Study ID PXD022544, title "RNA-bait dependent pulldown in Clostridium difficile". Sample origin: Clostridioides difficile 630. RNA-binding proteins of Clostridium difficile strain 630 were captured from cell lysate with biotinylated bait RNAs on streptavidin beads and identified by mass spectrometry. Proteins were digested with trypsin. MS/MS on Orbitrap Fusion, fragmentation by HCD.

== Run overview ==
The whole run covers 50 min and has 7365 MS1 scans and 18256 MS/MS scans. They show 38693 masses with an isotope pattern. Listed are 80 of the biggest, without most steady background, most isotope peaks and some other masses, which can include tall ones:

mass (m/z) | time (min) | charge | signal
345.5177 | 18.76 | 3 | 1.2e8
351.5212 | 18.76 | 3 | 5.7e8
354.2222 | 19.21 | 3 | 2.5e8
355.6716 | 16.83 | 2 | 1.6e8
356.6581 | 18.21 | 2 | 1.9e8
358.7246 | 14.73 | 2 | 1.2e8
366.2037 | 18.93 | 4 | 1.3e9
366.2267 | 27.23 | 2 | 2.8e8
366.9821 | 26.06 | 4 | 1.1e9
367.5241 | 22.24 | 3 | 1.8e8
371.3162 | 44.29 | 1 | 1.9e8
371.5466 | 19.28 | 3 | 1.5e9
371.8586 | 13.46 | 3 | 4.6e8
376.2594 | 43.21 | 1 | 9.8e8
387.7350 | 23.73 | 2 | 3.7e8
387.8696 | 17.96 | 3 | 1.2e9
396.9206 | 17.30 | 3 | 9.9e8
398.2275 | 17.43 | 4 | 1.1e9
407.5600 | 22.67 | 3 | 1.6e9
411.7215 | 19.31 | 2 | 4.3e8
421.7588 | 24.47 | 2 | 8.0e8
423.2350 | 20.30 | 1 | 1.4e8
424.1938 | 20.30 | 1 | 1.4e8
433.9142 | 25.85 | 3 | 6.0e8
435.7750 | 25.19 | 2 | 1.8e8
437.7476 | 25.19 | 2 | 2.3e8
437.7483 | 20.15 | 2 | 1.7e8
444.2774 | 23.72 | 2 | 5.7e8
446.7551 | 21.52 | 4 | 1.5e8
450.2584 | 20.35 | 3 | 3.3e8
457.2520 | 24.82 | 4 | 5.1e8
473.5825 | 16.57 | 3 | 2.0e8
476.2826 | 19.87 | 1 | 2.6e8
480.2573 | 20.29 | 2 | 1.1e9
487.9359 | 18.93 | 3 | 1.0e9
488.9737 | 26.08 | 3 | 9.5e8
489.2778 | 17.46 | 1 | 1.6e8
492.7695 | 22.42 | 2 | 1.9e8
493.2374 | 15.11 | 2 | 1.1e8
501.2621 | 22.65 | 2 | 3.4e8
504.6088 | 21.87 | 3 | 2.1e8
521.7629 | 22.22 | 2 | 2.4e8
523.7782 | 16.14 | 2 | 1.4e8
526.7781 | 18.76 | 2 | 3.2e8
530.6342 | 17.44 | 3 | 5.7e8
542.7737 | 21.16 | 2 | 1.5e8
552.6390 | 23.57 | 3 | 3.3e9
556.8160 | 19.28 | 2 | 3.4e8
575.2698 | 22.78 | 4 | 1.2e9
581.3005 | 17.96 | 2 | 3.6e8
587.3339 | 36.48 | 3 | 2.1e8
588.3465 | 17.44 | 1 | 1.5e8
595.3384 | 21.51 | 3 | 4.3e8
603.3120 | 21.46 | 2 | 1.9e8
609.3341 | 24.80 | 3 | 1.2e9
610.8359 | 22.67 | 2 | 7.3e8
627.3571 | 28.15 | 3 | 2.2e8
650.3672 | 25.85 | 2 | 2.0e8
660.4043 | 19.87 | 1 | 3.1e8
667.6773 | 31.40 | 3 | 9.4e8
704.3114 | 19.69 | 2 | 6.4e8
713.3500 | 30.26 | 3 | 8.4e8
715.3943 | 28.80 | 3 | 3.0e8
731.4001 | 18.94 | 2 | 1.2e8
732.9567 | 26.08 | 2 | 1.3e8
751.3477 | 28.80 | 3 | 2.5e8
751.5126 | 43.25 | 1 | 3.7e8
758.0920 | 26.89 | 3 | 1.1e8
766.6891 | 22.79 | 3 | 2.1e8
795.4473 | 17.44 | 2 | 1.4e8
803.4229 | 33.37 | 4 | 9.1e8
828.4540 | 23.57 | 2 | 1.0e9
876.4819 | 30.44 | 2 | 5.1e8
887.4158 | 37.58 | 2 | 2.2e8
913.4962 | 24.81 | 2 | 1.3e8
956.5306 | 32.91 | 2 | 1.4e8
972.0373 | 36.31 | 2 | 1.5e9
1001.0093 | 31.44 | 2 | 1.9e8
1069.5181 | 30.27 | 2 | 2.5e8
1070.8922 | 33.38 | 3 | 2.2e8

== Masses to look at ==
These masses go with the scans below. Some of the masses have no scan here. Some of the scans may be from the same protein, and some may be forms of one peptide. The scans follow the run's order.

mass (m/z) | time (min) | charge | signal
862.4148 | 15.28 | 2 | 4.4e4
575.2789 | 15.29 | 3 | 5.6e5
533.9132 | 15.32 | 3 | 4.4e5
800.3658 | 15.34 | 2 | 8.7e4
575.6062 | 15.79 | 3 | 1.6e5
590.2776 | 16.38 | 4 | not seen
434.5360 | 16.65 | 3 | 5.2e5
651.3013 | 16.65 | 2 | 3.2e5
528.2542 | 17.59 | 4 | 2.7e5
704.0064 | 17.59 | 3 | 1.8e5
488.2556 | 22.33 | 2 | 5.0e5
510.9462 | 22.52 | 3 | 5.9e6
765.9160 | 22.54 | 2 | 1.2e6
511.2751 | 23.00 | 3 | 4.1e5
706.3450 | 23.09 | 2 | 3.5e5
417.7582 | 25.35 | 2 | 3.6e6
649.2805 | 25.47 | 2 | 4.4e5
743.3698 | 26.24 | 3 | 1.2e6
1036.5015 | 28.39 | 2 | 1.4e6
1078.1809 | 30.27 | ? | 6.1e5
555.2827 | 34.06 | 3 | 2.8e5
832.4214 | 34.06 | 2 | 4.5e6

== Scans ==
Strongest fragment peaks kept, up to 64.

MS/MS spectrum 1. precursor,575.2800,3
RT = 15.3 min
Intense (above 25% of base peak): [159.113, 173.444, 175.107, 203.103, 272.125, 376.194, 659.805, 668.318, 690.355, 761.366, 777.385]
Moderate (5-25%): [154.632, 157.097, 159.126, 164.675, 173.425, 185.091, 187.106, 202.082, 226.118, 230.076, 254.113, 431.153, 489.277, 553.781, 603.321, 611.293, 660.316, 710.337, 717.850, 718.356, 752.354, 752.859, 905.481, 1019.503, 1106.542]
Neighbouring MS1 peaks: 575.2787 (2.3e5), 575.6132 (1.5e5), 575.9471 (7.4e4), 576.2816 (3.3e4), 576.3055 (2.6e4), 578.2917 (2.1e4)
Top hit: TTSVNDSNKSSNISNR
Match confidence: 0.99
From: Transcription termination factor Rho (rho, Q180Y6)
Peak annotations: [(159.113, "internal SV-CO"), (175.107, "a2"), (185.091, "b2-H2O"), (187.106, "internal SV"), (202.082, "internal SN"), (203.103, "b2"), (230.076, "internal ND"), (272.125, "b3-H2O"), (376.194, "y3"), (431.153, "internal NDSN"), (489.277, "y4"), (553.781, "y10(2+)"), (603.321, "y5"), (611.293, "y11(2+)"), (659.805, "y12-NH3(2+)"), (668.318, "y12(2+)"), (690.355, "y6"), (717.850, "y13(2+)"), (718.356, "y13(2+) isotope"), (752.354, "y14-H2O(2+)"), (752.859, "y14-NH3(2+)"), (761.366, "y14(2+)"), (777.385, "y7"), (905.481, "y8")]

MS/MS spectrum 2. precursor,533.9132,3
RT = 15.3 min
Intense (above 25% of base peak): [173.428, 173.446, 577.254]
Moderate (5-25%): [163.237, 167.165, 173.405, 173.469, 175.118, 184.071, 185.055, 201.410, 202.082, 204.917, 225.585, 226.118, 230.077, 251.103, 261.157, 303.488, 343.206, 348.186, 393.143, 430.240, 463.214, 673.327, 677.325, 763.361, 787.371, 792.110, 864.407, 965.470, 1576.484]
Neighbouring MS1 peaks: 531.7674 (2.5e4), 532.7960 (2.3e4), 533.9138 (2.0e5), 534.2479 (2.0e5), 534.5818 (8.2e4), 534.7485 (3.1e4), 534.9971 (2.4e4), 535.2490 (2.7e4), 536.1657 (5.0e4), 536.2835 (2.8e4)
Top hit: NDYNKTTSVNDSNK
Match confidence: 0.99
From: Transcription termination factor Rho (rho, Q180Y6)
Peak annotations: [(202.082, "a2"), (230.077, "b2"), (261.157, "y2"), (348.186, "y3"), (393.143, "b3"), (463.214, "y4"), (577.254, "y5"), (677.325, "y12-NH3(2+)"), (763.361, "y7"), (864.407, "y8"), (965.470, "y9")]

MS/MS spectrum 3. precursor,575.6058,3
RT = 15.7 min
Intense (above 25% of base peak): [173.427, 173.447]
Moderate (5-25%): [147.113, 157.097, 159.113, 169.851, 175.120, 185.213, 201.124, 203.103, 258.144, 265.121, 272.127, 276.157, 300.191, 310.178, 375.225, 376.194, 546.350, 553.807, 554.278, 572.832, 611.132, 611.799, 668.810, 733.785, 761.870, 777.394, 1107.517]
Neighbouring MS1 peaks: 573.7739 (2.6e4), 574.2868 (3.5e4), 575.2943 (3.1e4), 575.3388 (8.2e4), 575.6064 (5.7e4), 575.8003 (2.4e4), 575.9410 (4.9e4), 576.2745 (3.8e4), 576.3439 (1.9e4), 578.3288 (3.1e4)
Compared with scan 1, the neutral mass is about 0.98 Da heavier. The peaks in common include scan 1's b2, y3 and y7. Moved by the same mass, divided by the ion's charge: that scan's y10(2+) to 554.278, y12(2+) to 668.810, y14(2+) to 761.870.
Top hit: TTSVNDSN[+0.9840]KSSNISNR
Match confidence: 0.80
Also possible: another sequence or form [0.20]
From: Transcription termination factor Rho (rho, Q180Y6), if the peptide is right
Peak annotations: [(175.120, "y1"), (203.103, "b2"), (272.127, "b3-H2O"), (376.194, "y3"), (554.278, "y10(2+)"), (611.799, "y11(2+)"), (668.810, "y12(2+)"), (761.870, "y14(2+)"), (777.394, "y7"), (1107.517, "y10")]

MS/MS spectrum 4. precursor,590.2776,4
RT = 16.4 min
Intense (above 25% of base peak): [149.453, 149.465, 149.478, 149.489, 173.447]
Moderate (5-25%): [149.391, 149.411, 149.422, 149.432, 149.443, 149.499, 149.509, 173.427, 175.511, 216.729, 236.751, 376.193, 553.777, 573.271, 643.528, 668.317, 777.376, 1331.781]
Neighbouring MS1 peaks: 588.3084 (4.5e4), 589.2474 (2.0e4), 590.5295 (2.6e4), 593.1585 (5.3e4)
Compared with scan 1, the neutral mass is about 634.26 Da heavier. Recurring here: scan 1's y3, y7, y10(2+) and y12(2+).
Top hit: NDYNKTTSVNDSNKSSNISNR
Match confidence: 0.60
Also possible: another sequence or form [0.40]
From: Transcription termination factor Rho (rho, Q180Y6), if the peptide is right
Peak annotations: [(376.193, "y3"), (553.777, "y10(2+)"), (668.317, "y12(2+)"), (777.376, "y7")]

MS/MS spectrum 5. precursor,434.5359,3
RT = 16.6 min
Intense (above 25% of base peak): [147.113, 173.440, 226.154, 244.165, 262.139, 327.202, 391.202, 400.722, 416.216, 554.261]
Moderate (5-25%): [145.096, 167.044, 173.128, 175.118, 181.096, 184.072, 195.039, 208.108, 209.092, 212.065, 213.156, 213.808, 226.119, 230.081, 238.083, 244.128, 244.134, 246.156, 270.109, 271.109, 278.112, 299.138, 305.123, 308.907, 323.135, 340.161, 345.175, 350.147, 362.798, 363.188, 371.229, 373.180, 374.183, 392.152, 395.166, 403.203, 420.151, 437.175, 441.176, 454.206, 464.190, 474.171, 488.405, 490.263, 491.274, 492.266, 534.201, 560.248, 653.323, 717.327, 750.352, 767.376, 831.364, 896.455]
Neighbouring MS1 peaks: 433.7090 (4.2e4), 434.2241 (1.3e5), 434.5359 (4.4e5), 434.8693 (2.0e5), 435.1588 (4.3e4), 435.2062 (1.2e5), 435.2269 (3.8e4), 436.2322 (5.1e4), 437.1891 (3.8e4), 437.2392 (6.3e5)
Top hit: NNNKNYYM[+15.9949]PK
Match confidence: 0.99
From: Transcription termination factor Rho (rho, Q180Y6)
Peak annotations: [(147.113, "y1"), (212.065, "b2-NH3"), (226.154, "y2-H2O"), (244.165, "y2"), (327.202, "y3-CH4SO"), (391.202, "y3"), (441.176, "internal NYY"), (454.206, "b4-NH3"), (474.171, "internal YYM[+15.9949]"), (490.263, "y4-CH4SO"), (554.261, "y4"), (717.327, "y5"), (767.376, "y6-CH4SO"), (831.364, "y6")]

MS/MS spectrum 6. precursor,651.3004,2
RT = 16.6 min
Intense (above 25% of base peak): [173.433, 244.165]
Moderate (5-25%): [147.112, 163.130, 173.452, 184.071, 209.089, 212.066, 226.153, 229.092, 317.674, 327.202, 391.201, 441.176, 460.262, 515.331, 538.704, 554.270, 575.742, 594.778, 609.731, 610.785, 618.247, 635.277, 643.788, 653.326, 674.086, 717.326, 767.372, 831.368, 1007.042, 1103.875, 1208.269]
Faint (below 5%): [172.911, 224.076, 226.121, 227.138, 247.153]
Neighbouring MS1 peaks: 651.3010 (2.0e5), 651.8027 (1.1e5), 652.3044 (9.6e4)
Same neutral mass as scan 5, in a different charge state and at about the same time. Recurring here: that scan's y1, y2, y3, y5 and y6.
Top hit: NNNKNYYM[+15.9949]PK
Match confidence: 0.99
From: Transcription termination factor Rho (rho, Q180Y6)
Peak annotations: [(147.112, "y1"), (212.066, "b2-NH3"), (226.153, "y2-H2O"), (227.138, "y2-NH3"), (229.092, "b2"), (244.165, "y2"), (327.202, "y3-CH4SO"), (391.201, "y3"), (441.176, "internal NYY"), (653.326, "y5-CH4SO"), (717.326, "y5"), (767.372, "y6-CH4SO"), (831.368, "y6")]

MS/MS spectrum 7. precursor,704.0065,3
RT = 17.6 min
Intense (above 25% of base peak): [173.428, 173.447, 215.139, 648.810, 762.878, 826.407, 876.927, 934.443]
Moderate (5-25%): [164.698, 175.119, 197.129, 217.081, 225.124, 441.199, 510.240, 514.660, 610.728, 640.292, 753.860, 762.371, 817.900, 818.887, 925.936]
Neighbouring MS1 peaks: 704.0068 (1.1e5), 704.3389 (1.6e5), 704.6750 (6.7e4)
Top hit: EIDTQNISQNQEHRNQR
Match confidence: 0.90
From: Transcription termination factor Rho (rho, Q180Y6)
Peak annotations: [(175.119, "y1"), (215.139, "a2"), (217.081, "internal DT"), (225.124, "b2-H2O"), (441.199, "b4-H2O"), (640.292, "y10-NH3(2+)"), (648.810, "y10(2+)"), (753.860, "y12-NH3(2+)"), (762.371, "y12(2+)"), (762.878, "y12(2+) isotope"), (817.900, "y13-NH3(2+)"), (826.407, "y13(2+)"), (876.927, "y14(2+)"), (925.936, "y15-NH3(2+)"), (934.443, "y15(2+)")]

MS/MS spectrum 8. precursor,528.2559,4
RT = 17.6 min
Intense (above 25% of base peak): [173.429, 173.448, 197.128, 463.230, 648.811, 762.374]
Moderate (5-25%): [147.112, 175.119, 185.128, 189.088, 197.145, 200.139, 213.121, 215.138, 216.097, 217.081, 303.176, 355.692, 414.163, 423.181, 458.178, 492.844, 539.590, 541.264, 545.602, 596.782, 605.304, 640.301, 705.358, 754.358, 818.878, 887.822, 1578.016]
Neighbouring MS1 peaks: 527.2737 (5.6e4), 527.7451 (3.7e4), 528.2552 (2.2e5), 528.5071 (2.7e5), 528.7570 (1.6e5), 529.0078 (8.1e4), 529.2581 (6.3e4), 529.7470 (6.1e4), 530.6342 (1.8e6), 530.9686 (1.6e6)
Same neutral mass as scan 7, in a different charge state and at about the same time. Shared peaks include scan 7's y1, y10(2+) and y12(2+).
Top hit: EIDTQNISQNQEHRNQR
Match confidence: 0.99
From: Transcription termination factor Rho (rho, Q180Y6)
Peak annotations: [(175.119, "y1"), (189.088, "internal DT-CO"), (215.138, "a2"), (216.097, "internal SQ"), (217.081, "internal DT"), (303.176, "y2"), (355.692, "y5(2+)"), (541.264, "y8(2+)"), (596.782, "y9-NH3(2+)"), (605.304, "y9(2+)"), (640.301, "y10-NH3(2+)"), (648.811, "y10(2+)"), (705.358, "y11(2+)"), (762.374, "y12(2+)")]

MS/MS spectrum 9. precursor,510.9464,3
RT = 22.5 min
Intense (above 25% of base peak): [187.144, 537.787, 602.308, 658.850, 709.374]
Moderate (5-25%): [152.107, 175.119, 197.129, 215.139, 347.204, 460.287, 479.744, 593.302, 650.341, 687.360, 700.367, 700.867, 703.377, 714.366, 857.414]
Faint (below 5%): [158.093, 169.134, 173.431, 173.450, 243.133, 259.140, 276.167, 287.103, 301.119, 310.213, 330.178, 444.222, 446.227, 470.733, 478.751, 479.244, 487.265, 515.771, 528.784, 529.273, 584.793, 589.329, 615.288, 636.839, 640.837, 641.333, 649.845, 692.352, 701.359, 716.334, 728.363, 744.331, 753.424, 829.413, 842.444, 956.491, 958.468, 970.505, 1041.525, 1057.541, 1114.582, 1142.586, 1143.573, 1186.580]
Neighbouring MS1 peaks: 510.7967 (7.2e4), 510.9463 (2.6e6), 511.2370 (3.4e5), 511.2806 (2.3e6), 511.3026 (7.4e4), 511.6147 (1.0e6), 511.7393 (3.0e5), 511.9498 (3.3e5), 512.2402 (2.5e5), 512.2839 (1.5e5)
Top hit: LTLETNRNEIATR
Match confidence: 0.99
From: Transcription termination factor Rho (rho, Q180Y6)
Peak annotations: [(158.093, "y1-NH3"), (175.119, "y1"), (187.144, "a2"), (197.129, "b2-H2O"), (215.139, "b2"), (243.133, "internal LE"), (259.140, "y2-NH3"), (276.167, "y2"), (310.213, "b3-H2O"), (330.178, "y3-NH3"), (347.204, "y3"), (460.287, "y4"), (478.751, "y8-NH3(2+)"), (487.265, "y8(2+)"), (528.784, "y9-H2O(2+)"), (529.273, "y9-NH3(2+)"), (537.787, "y9(2+)"), (589.329, "y5"), (593.302, "y10-H2O(2+)"), (602.308, "y10(2+)"), (649.845, "y11-H2O(2+)"), (650.341, "y11-NH3(2+)"), (658.850, "y11(2+)"), (700.367, "y12-H2O(2+)"), (700.867, "y12-NH3(2+)"), (703.377, "y6"), (709.374, "y12(2+)"), (842.444, "y7-NH3"), (956.491, "y8-NH3"), (1057.541, "y9-NH3"), (1186.580, "y10-NH3")]

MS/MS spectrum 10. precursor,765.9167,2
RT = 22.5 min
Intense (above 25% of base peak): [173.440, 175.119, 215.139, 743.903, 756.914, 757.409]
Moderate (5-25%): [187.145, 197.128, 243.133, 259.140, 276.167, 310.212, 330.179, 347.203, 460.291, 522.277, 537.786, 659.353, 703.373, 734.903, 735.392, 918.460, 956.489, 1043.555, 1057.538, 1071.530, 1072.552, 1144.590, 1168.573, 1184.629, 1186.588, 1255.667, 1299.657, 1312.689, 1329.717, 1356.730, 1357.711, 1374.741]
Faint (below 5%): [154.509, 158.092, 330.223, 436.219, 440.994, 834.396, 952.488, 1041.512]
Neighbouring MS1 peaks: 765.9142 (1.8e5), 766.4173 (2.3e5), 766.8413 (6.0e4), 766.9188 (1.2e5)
The same neutral mass as scan 9, in a different charge state and at about the same time. The peaks in common include scan 9's b2, y1, y2, y3, y4, y6 and y9(2+).
Top hit: LTLETNRNEIATR
Match confidence: 0.99
From: Transcription termination factor Rho (rho, Q180Y6)
Peak annotations: [(158.092, "y1-NH3"), (175.119, "y1"), (187.145, "a2"), (197.128, "b2-H2O"), (215.139, "b2"), (243.133, "internal LE"), (259.140, "y2-NH3"), (276.167, "y2"), (310.212, "b3-H2O"), (330.179, "y3-NH3"), (347.203, "y3"), (460.291, "y4"), (537.786, "y9(2+)"), (703.373, "y6"), (756.914, "precursor-H2O(2+)"), (757.409, "precursor-NH3(2+)"), (956.489, "y8-NH3"), (1057.538, "y9-NH3"), (1184.629, "b10"), (1186.588, "y10-NH3"), (1255.667, "b11"), (1299.657, "y11-NH3")]

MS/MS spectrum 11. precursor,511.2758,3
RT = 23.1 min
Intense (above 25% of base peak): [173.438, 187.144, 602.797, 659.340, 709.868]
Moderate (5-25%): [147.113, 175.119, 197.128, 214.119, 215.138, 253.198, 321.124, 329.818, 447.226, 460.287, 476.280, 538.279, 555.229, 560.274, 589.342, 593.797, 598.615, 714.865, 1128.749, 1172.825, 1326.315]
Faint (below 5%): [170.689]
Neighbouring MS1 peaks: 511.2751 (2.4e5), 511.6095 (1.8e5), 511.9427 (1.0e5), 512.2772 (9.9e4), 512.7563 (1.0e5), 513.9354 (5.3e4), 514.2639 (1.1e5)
Compared with scan 10, the neutral mass is about 0.99 Da heavier. The peaks in common include that scan's b2, y1 and y4. Shifted by that mass, divided by the ion's charge: that scan's y9(2+) to 538.279.
Top hit: LTLETNRN[+0.9840]EIATR
Match confidence: 0.55
Also possible: LTLETN[+0.9840]RNEIATR [0.45]
The fragments leave the site open.
From: Transcription termination factor Rho (rho, Q180Y6)
Peak annotations for the leading candidate: [(175.119, "y1"), (187.144, "a2"), (197.128, "b2-H2O"), (215.138, "b2"), (460.287, "y4"), (538.279, "y9(2+)"), (593.797, "y10-H2O(2+)"), (602.797, "y10(2+)"), (659.340, "y11(2+)"), (709.868, "y12(2+)")]

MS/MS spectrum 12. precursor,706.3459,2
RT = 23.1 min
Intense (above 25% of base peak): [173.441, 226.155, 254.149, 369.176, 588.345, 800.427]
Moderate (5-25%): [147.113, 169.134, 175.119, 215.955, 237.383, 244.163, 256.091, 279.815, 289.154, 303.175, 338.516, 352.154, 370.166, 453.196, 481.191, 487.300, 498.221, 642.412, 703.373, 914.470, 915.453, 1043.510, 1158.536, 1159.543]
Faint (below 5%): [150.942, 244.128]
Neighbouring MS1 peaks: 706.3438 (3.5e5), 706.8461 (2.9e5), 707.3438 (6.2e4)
Top hit: [+26.0157]-INDENPDTAIQR
Match confidence: 0.90
From: Transcription termination factor Rho (rho, Q180Y6)
Peak annotations: [(175.119, "y1"), (226.155, "a2"), (254.149, "b2"), (303.175, "y2"), (352.154, "b3-NH3"), (369.176, "b3"), (481.191, "b4-NH3"), (487.300, "y4"), (498.221, "b4"), (588.345, "y5"), (703.373, "y6"), (800.427, "y7"), (914.470, "y8"), (1043.510, "y9"), (1158.536, "y10"), (1159.543, "y10 isotope")]

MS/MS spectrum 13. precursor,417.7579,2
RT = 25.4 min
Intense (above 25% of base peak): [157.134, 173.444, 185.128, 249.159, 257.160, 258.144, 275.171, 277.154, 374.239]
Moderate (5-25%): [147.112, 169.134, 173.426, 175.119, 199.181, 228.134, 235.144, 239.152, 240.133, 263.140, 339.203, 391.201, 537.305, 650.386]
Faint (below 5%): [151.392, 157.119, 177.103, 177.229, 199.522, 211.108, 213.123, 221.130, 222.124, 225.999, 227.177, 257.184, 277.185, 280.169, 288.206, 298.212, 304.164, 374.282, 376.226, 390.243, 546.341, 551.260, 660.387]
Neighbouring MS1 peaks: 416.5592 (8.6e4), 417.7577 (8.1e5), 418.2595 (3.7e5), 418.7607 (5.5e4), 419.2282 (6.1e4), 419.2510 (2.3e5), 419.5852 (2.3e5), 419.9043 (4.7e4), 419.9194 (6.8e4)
Top hit: ALLYVQK
Match confidence: 0.95
From: Transcription termination factor Rho (rho, Q180Y6)
Peak annotations: [(147.112, "y1"), (157.134, "a2"), (185.128, "b2"), (199.181, "internal LL-CO"), (227.177, "internal LL"), (228.134, "internal VQ"), (235.144, "internal YV-CO"), (249.159, "internal LY-CO"), (257.160, "y2-H2O"), (258.144, "y2-NH3"), (263.140, "internal YV"), (275.171, "y2"), (277.154, "internal LY"), (298.212, "b3"), (374.239, "y3"), (537.305, "y4"), (650.386, "y5")]

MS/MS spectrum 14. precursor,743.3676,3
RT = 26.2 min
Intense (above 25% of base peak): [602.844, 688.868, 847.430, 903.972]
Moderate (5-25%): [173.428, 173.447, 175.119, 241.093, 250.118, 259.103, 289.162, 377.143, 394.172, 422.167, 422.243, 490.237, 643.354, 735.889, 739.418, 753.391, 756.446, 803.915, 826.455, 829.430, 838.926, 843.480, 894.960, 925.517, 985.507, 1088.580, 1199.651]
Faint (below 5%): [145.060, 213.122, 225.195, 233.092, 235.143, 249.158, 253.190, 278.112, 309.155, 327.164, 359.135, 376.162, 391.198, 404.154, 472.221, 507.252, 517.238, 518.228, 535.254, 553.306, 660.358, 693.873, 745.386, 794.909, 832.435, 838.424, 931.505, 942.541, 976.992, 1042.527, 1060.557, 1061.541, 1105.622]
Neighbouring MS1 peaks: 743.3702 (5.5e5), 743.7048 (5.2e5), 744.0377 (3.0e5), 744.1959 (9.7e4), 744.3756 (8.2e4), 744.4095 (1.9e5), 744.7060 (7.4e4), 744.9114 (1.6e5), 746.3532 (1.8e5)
Top hit: GSNYLSTEGDVYVSPSQIRR
Match confidence: 0.99
From: Transcription termination factor Rho (rho, Q180Y6)
Peak annotations: [(145.060, "b2"), (175.119, "y1"), (241.093, "b3-H2O"), (250.118, "internal NY-CO"), (259.103, "b3"), (278.112, "internal NY"), (391.198, "internal NYL"), (394.172, "a4"), (404.154, "b4-H2O"), (422.167, "b4"), (422.243, "y7(2+)"), (517.238, "b5-H2O"), (518.228, "b5-NH3"), (535.254, "b5"), (553.306, "y9(2+)"), (602.844, "y10(2+)"), (660.358, "y11(2+)"), (688.868, "y12(2+)"), (739.418, "y6-NH3"), (753.391, "y13(2+)"), (756.446, "y6"), (794.909, "y14-H2O(2+)"), (803.915, "y14(2+)"), (826.455, "y7-NH3"), (838.424, "y15-H2O(2+)"), (838.926, "y15-NH3(2+)"), (843.480, "y7"), (847.430, "y15(2+)"), (894.960, "y16-H2O(2+)"), (903.972, "y16(2+)"), (925.517, "y8-NH3"), (942.541, "y8"), (976.992, "y17-NH3(2+)"), (985.507, "y17(2+)"), (1042.527, "y18(2+)"), (1088.580, "y9-NH3"), (1105.622, "y9")]

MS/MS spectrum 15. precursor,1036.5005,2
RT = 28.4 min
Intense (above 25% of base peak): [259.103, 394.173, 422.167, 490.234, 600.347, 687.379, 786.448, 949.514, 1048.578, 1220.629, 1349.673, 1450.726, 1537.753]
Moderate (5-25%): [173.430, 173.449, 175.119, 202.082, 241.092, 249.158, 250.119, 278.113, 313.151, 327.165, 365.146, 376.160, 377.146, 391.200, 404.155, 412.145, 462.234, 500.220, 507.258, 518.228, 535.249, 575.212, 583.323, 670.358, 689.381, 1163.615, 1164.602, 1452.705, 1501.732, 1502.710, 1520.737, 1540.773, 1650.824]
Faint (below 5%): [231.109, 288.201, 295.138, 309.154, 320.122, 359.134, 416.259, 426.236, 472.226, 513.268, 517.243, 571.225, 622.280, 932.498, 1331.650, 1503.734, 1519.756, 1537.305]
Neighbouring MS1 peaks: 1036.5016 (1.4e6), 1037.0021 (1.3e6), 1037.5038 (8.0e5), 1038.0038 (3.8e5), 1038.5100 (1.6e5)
Relative to scan 14, the neutral mass is about 156.09 Da lighter. The peaks in common include that scan's b3, b4, b5 and y1. Moved by the same mass: scan 14's y6 to 600.347 (y5 here), y7 to 687.379 (y6 here), y8 to 786.448 (y7 here), y9 to 949.514 (y8 here).
Top hit: GSNYLSTEGDVYVSPSQIR
Match confidence: 0.99
From: Transcription termination factor Rho (rho, Q180Y6)
Peak annotations: [(175.119, "y1"), (202.082, "internal SN"), (231.109, "a3"), (241.092, "b3-H2O"), (250.119, "internal NY-CO"), (259.103, "b3"), (278.113, "internal NY"), (288.201, "y2"), (295.138, "internal PSQ-H2O"), (313.151, "internal PSQ"), (365.146, "internal SNY"), (391.200, "internal NYL"), (394.173, "a4"), (404.155, "b4-H2O"), (416.259, "y3"), (422.167, "b4"), (426.236, "internal PSQI"), (507.258, "a5"), (517.243, "b5-H2O"), (518.228, "b5-NH3"), (535.249, "b5"), (583.323, "y5-NH3"), (600.347, "y5"), (622.280, "b6"), (670.358, "y6-NH3"), (687.379, "y6"), (786.448, "y7"), (949.514, "y8"), (1048.578, "y9"), (1163.615, "y10"), (1220.629, "y11"), (1331.650, "y12-H2O"), (1349.673, "y12"), (1450.726, "y13"), (1519.756, "y14-H2O"), (1520.737, "y14-NH3"), (1537.753, "y14"), (1650.824, "y15")]

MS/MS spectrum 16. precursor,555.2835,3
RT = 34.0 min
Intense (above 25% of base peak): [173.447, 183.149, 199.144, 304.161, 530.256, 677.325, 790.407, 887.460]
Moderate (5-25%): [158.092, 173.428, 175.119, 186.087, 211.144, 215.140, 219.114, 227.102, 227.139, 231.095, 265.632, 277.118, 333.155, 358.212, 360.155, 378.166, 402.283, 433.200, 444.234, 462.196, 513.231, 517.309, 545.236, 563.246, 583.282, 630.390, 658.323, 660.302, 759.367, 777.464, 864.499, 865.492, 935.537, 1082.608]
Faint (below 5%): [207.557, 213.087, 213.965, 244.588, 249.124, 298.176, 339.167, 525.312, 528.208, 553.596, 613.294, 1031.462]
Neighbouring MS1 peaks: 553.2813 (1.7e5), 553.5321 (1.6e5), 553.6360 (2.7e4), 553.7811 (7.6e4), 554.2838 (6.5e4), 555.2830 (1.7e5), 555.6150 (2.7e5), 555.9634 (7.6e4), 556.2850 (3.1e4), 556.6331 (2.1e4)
Top hit: NAFETLTPIFPEER
Match confidence: 0.99
From: Transcription termination factor Rho (rho, Q180Y6)
Peak annotations: [(158.092, "a2"), (175.119, "y1"), (183.149, "internal PI-CO"), (186.087, "b2"), (211.144, "internal PI"), (213.087, "internal ET-H2O"), (215.140, "internal TL"), (219.114, "internal AF"), (227.102, "internal PE"), (231.095, "internal ET"), (249.124, "internal FE-CO"), (265.632, "y4(2+)"), (277.118, "internal FE"), (304.161, "y2"), (333.155, "b3"), (339.167, "y5(2+)"), (358.212, "internal PIF"), (360.155, "internal FET-H2O"), (378.166, "internal FET"), (433.200, "y3"), (444.234, "y7(2+)"), (462.196, "b4"), (513.231, "y4-NH3"), (530.256, "y4"), (545.236, "b5-H2O"), (563.246, "b5"), (658.323, "b6-H2O"), (660.302, "y5-NH3"), (677.325, "y5"), (759.367, "b7-H2O"), (790.407, "y6"), (887.460, "y7")]

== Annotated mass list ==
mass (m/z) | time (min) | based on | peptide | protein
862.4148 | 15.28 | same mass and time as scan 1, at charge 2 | TTSVNDSNKSSNISNR | rho
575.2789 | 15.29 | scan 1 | TTSVNDSNKSSNISNR | rho
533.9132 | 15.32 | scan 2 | NDYNKTTSVNDSNK | rho
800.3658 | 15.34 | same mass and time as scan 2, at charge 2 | NDYNKTTSVNDSNK | rho
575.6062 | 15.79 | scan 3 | TTSVNDSN[+0.9840]KSSNISNR (uncertain) | rho, if the peptide is right
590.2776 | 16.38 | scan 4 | NDYNKTTSVNDSNKSSNISNR (uncertain) | rho, if the peptide is right
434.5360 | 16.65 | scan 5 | NNNKNYYM[+15.9949]PK | rho
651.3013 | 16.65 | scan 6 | NNNKNYYM[+15.9949]PK | rho
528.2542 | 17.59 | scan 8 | EIDTQNISQNQEHRNQR | rho
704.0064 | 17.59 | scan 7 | EIDTQNISQNQEHRNQR | rho
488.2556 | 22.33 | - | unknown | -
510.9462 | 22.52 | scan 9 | LTLETNRNEIATR | rho
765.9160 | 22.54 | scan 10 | LTLETNRNEIATR | rho
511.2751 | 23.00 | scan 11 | LTLETNRN[+0.9840]EIATR (site uncertain) | rho
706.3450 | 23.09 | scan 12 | [+26.0157]-INDENPDTAIQR | rho
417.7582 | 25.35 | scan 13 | ALLYVQK | rho
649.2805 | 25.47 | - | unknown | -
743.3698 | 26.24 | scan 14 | GSNYLSTEGDVYVSPSQIRR | rho
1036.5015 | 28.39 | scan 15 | GSNYLSTEGDVYVSPSQIR | rho
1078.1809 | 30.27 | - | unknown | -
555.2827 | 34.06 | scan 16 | NAFETLTPIFPEER | rho
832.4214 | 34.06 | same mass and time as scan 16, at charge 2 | NAFETLTPIFPEER | rho

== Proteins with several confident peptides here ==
- Scans 1, 2, 5, 6, 7, 8, 9, 10, 11, 12, 13, 14, 15 and 16: 10 peptides of Transcription termination factor Rho (rho, Q180Y6). These scans cover residues 97-134, 138-147, 182-201 and 225-270 of its 529 residues. Scans 3 and 4 may belong here too.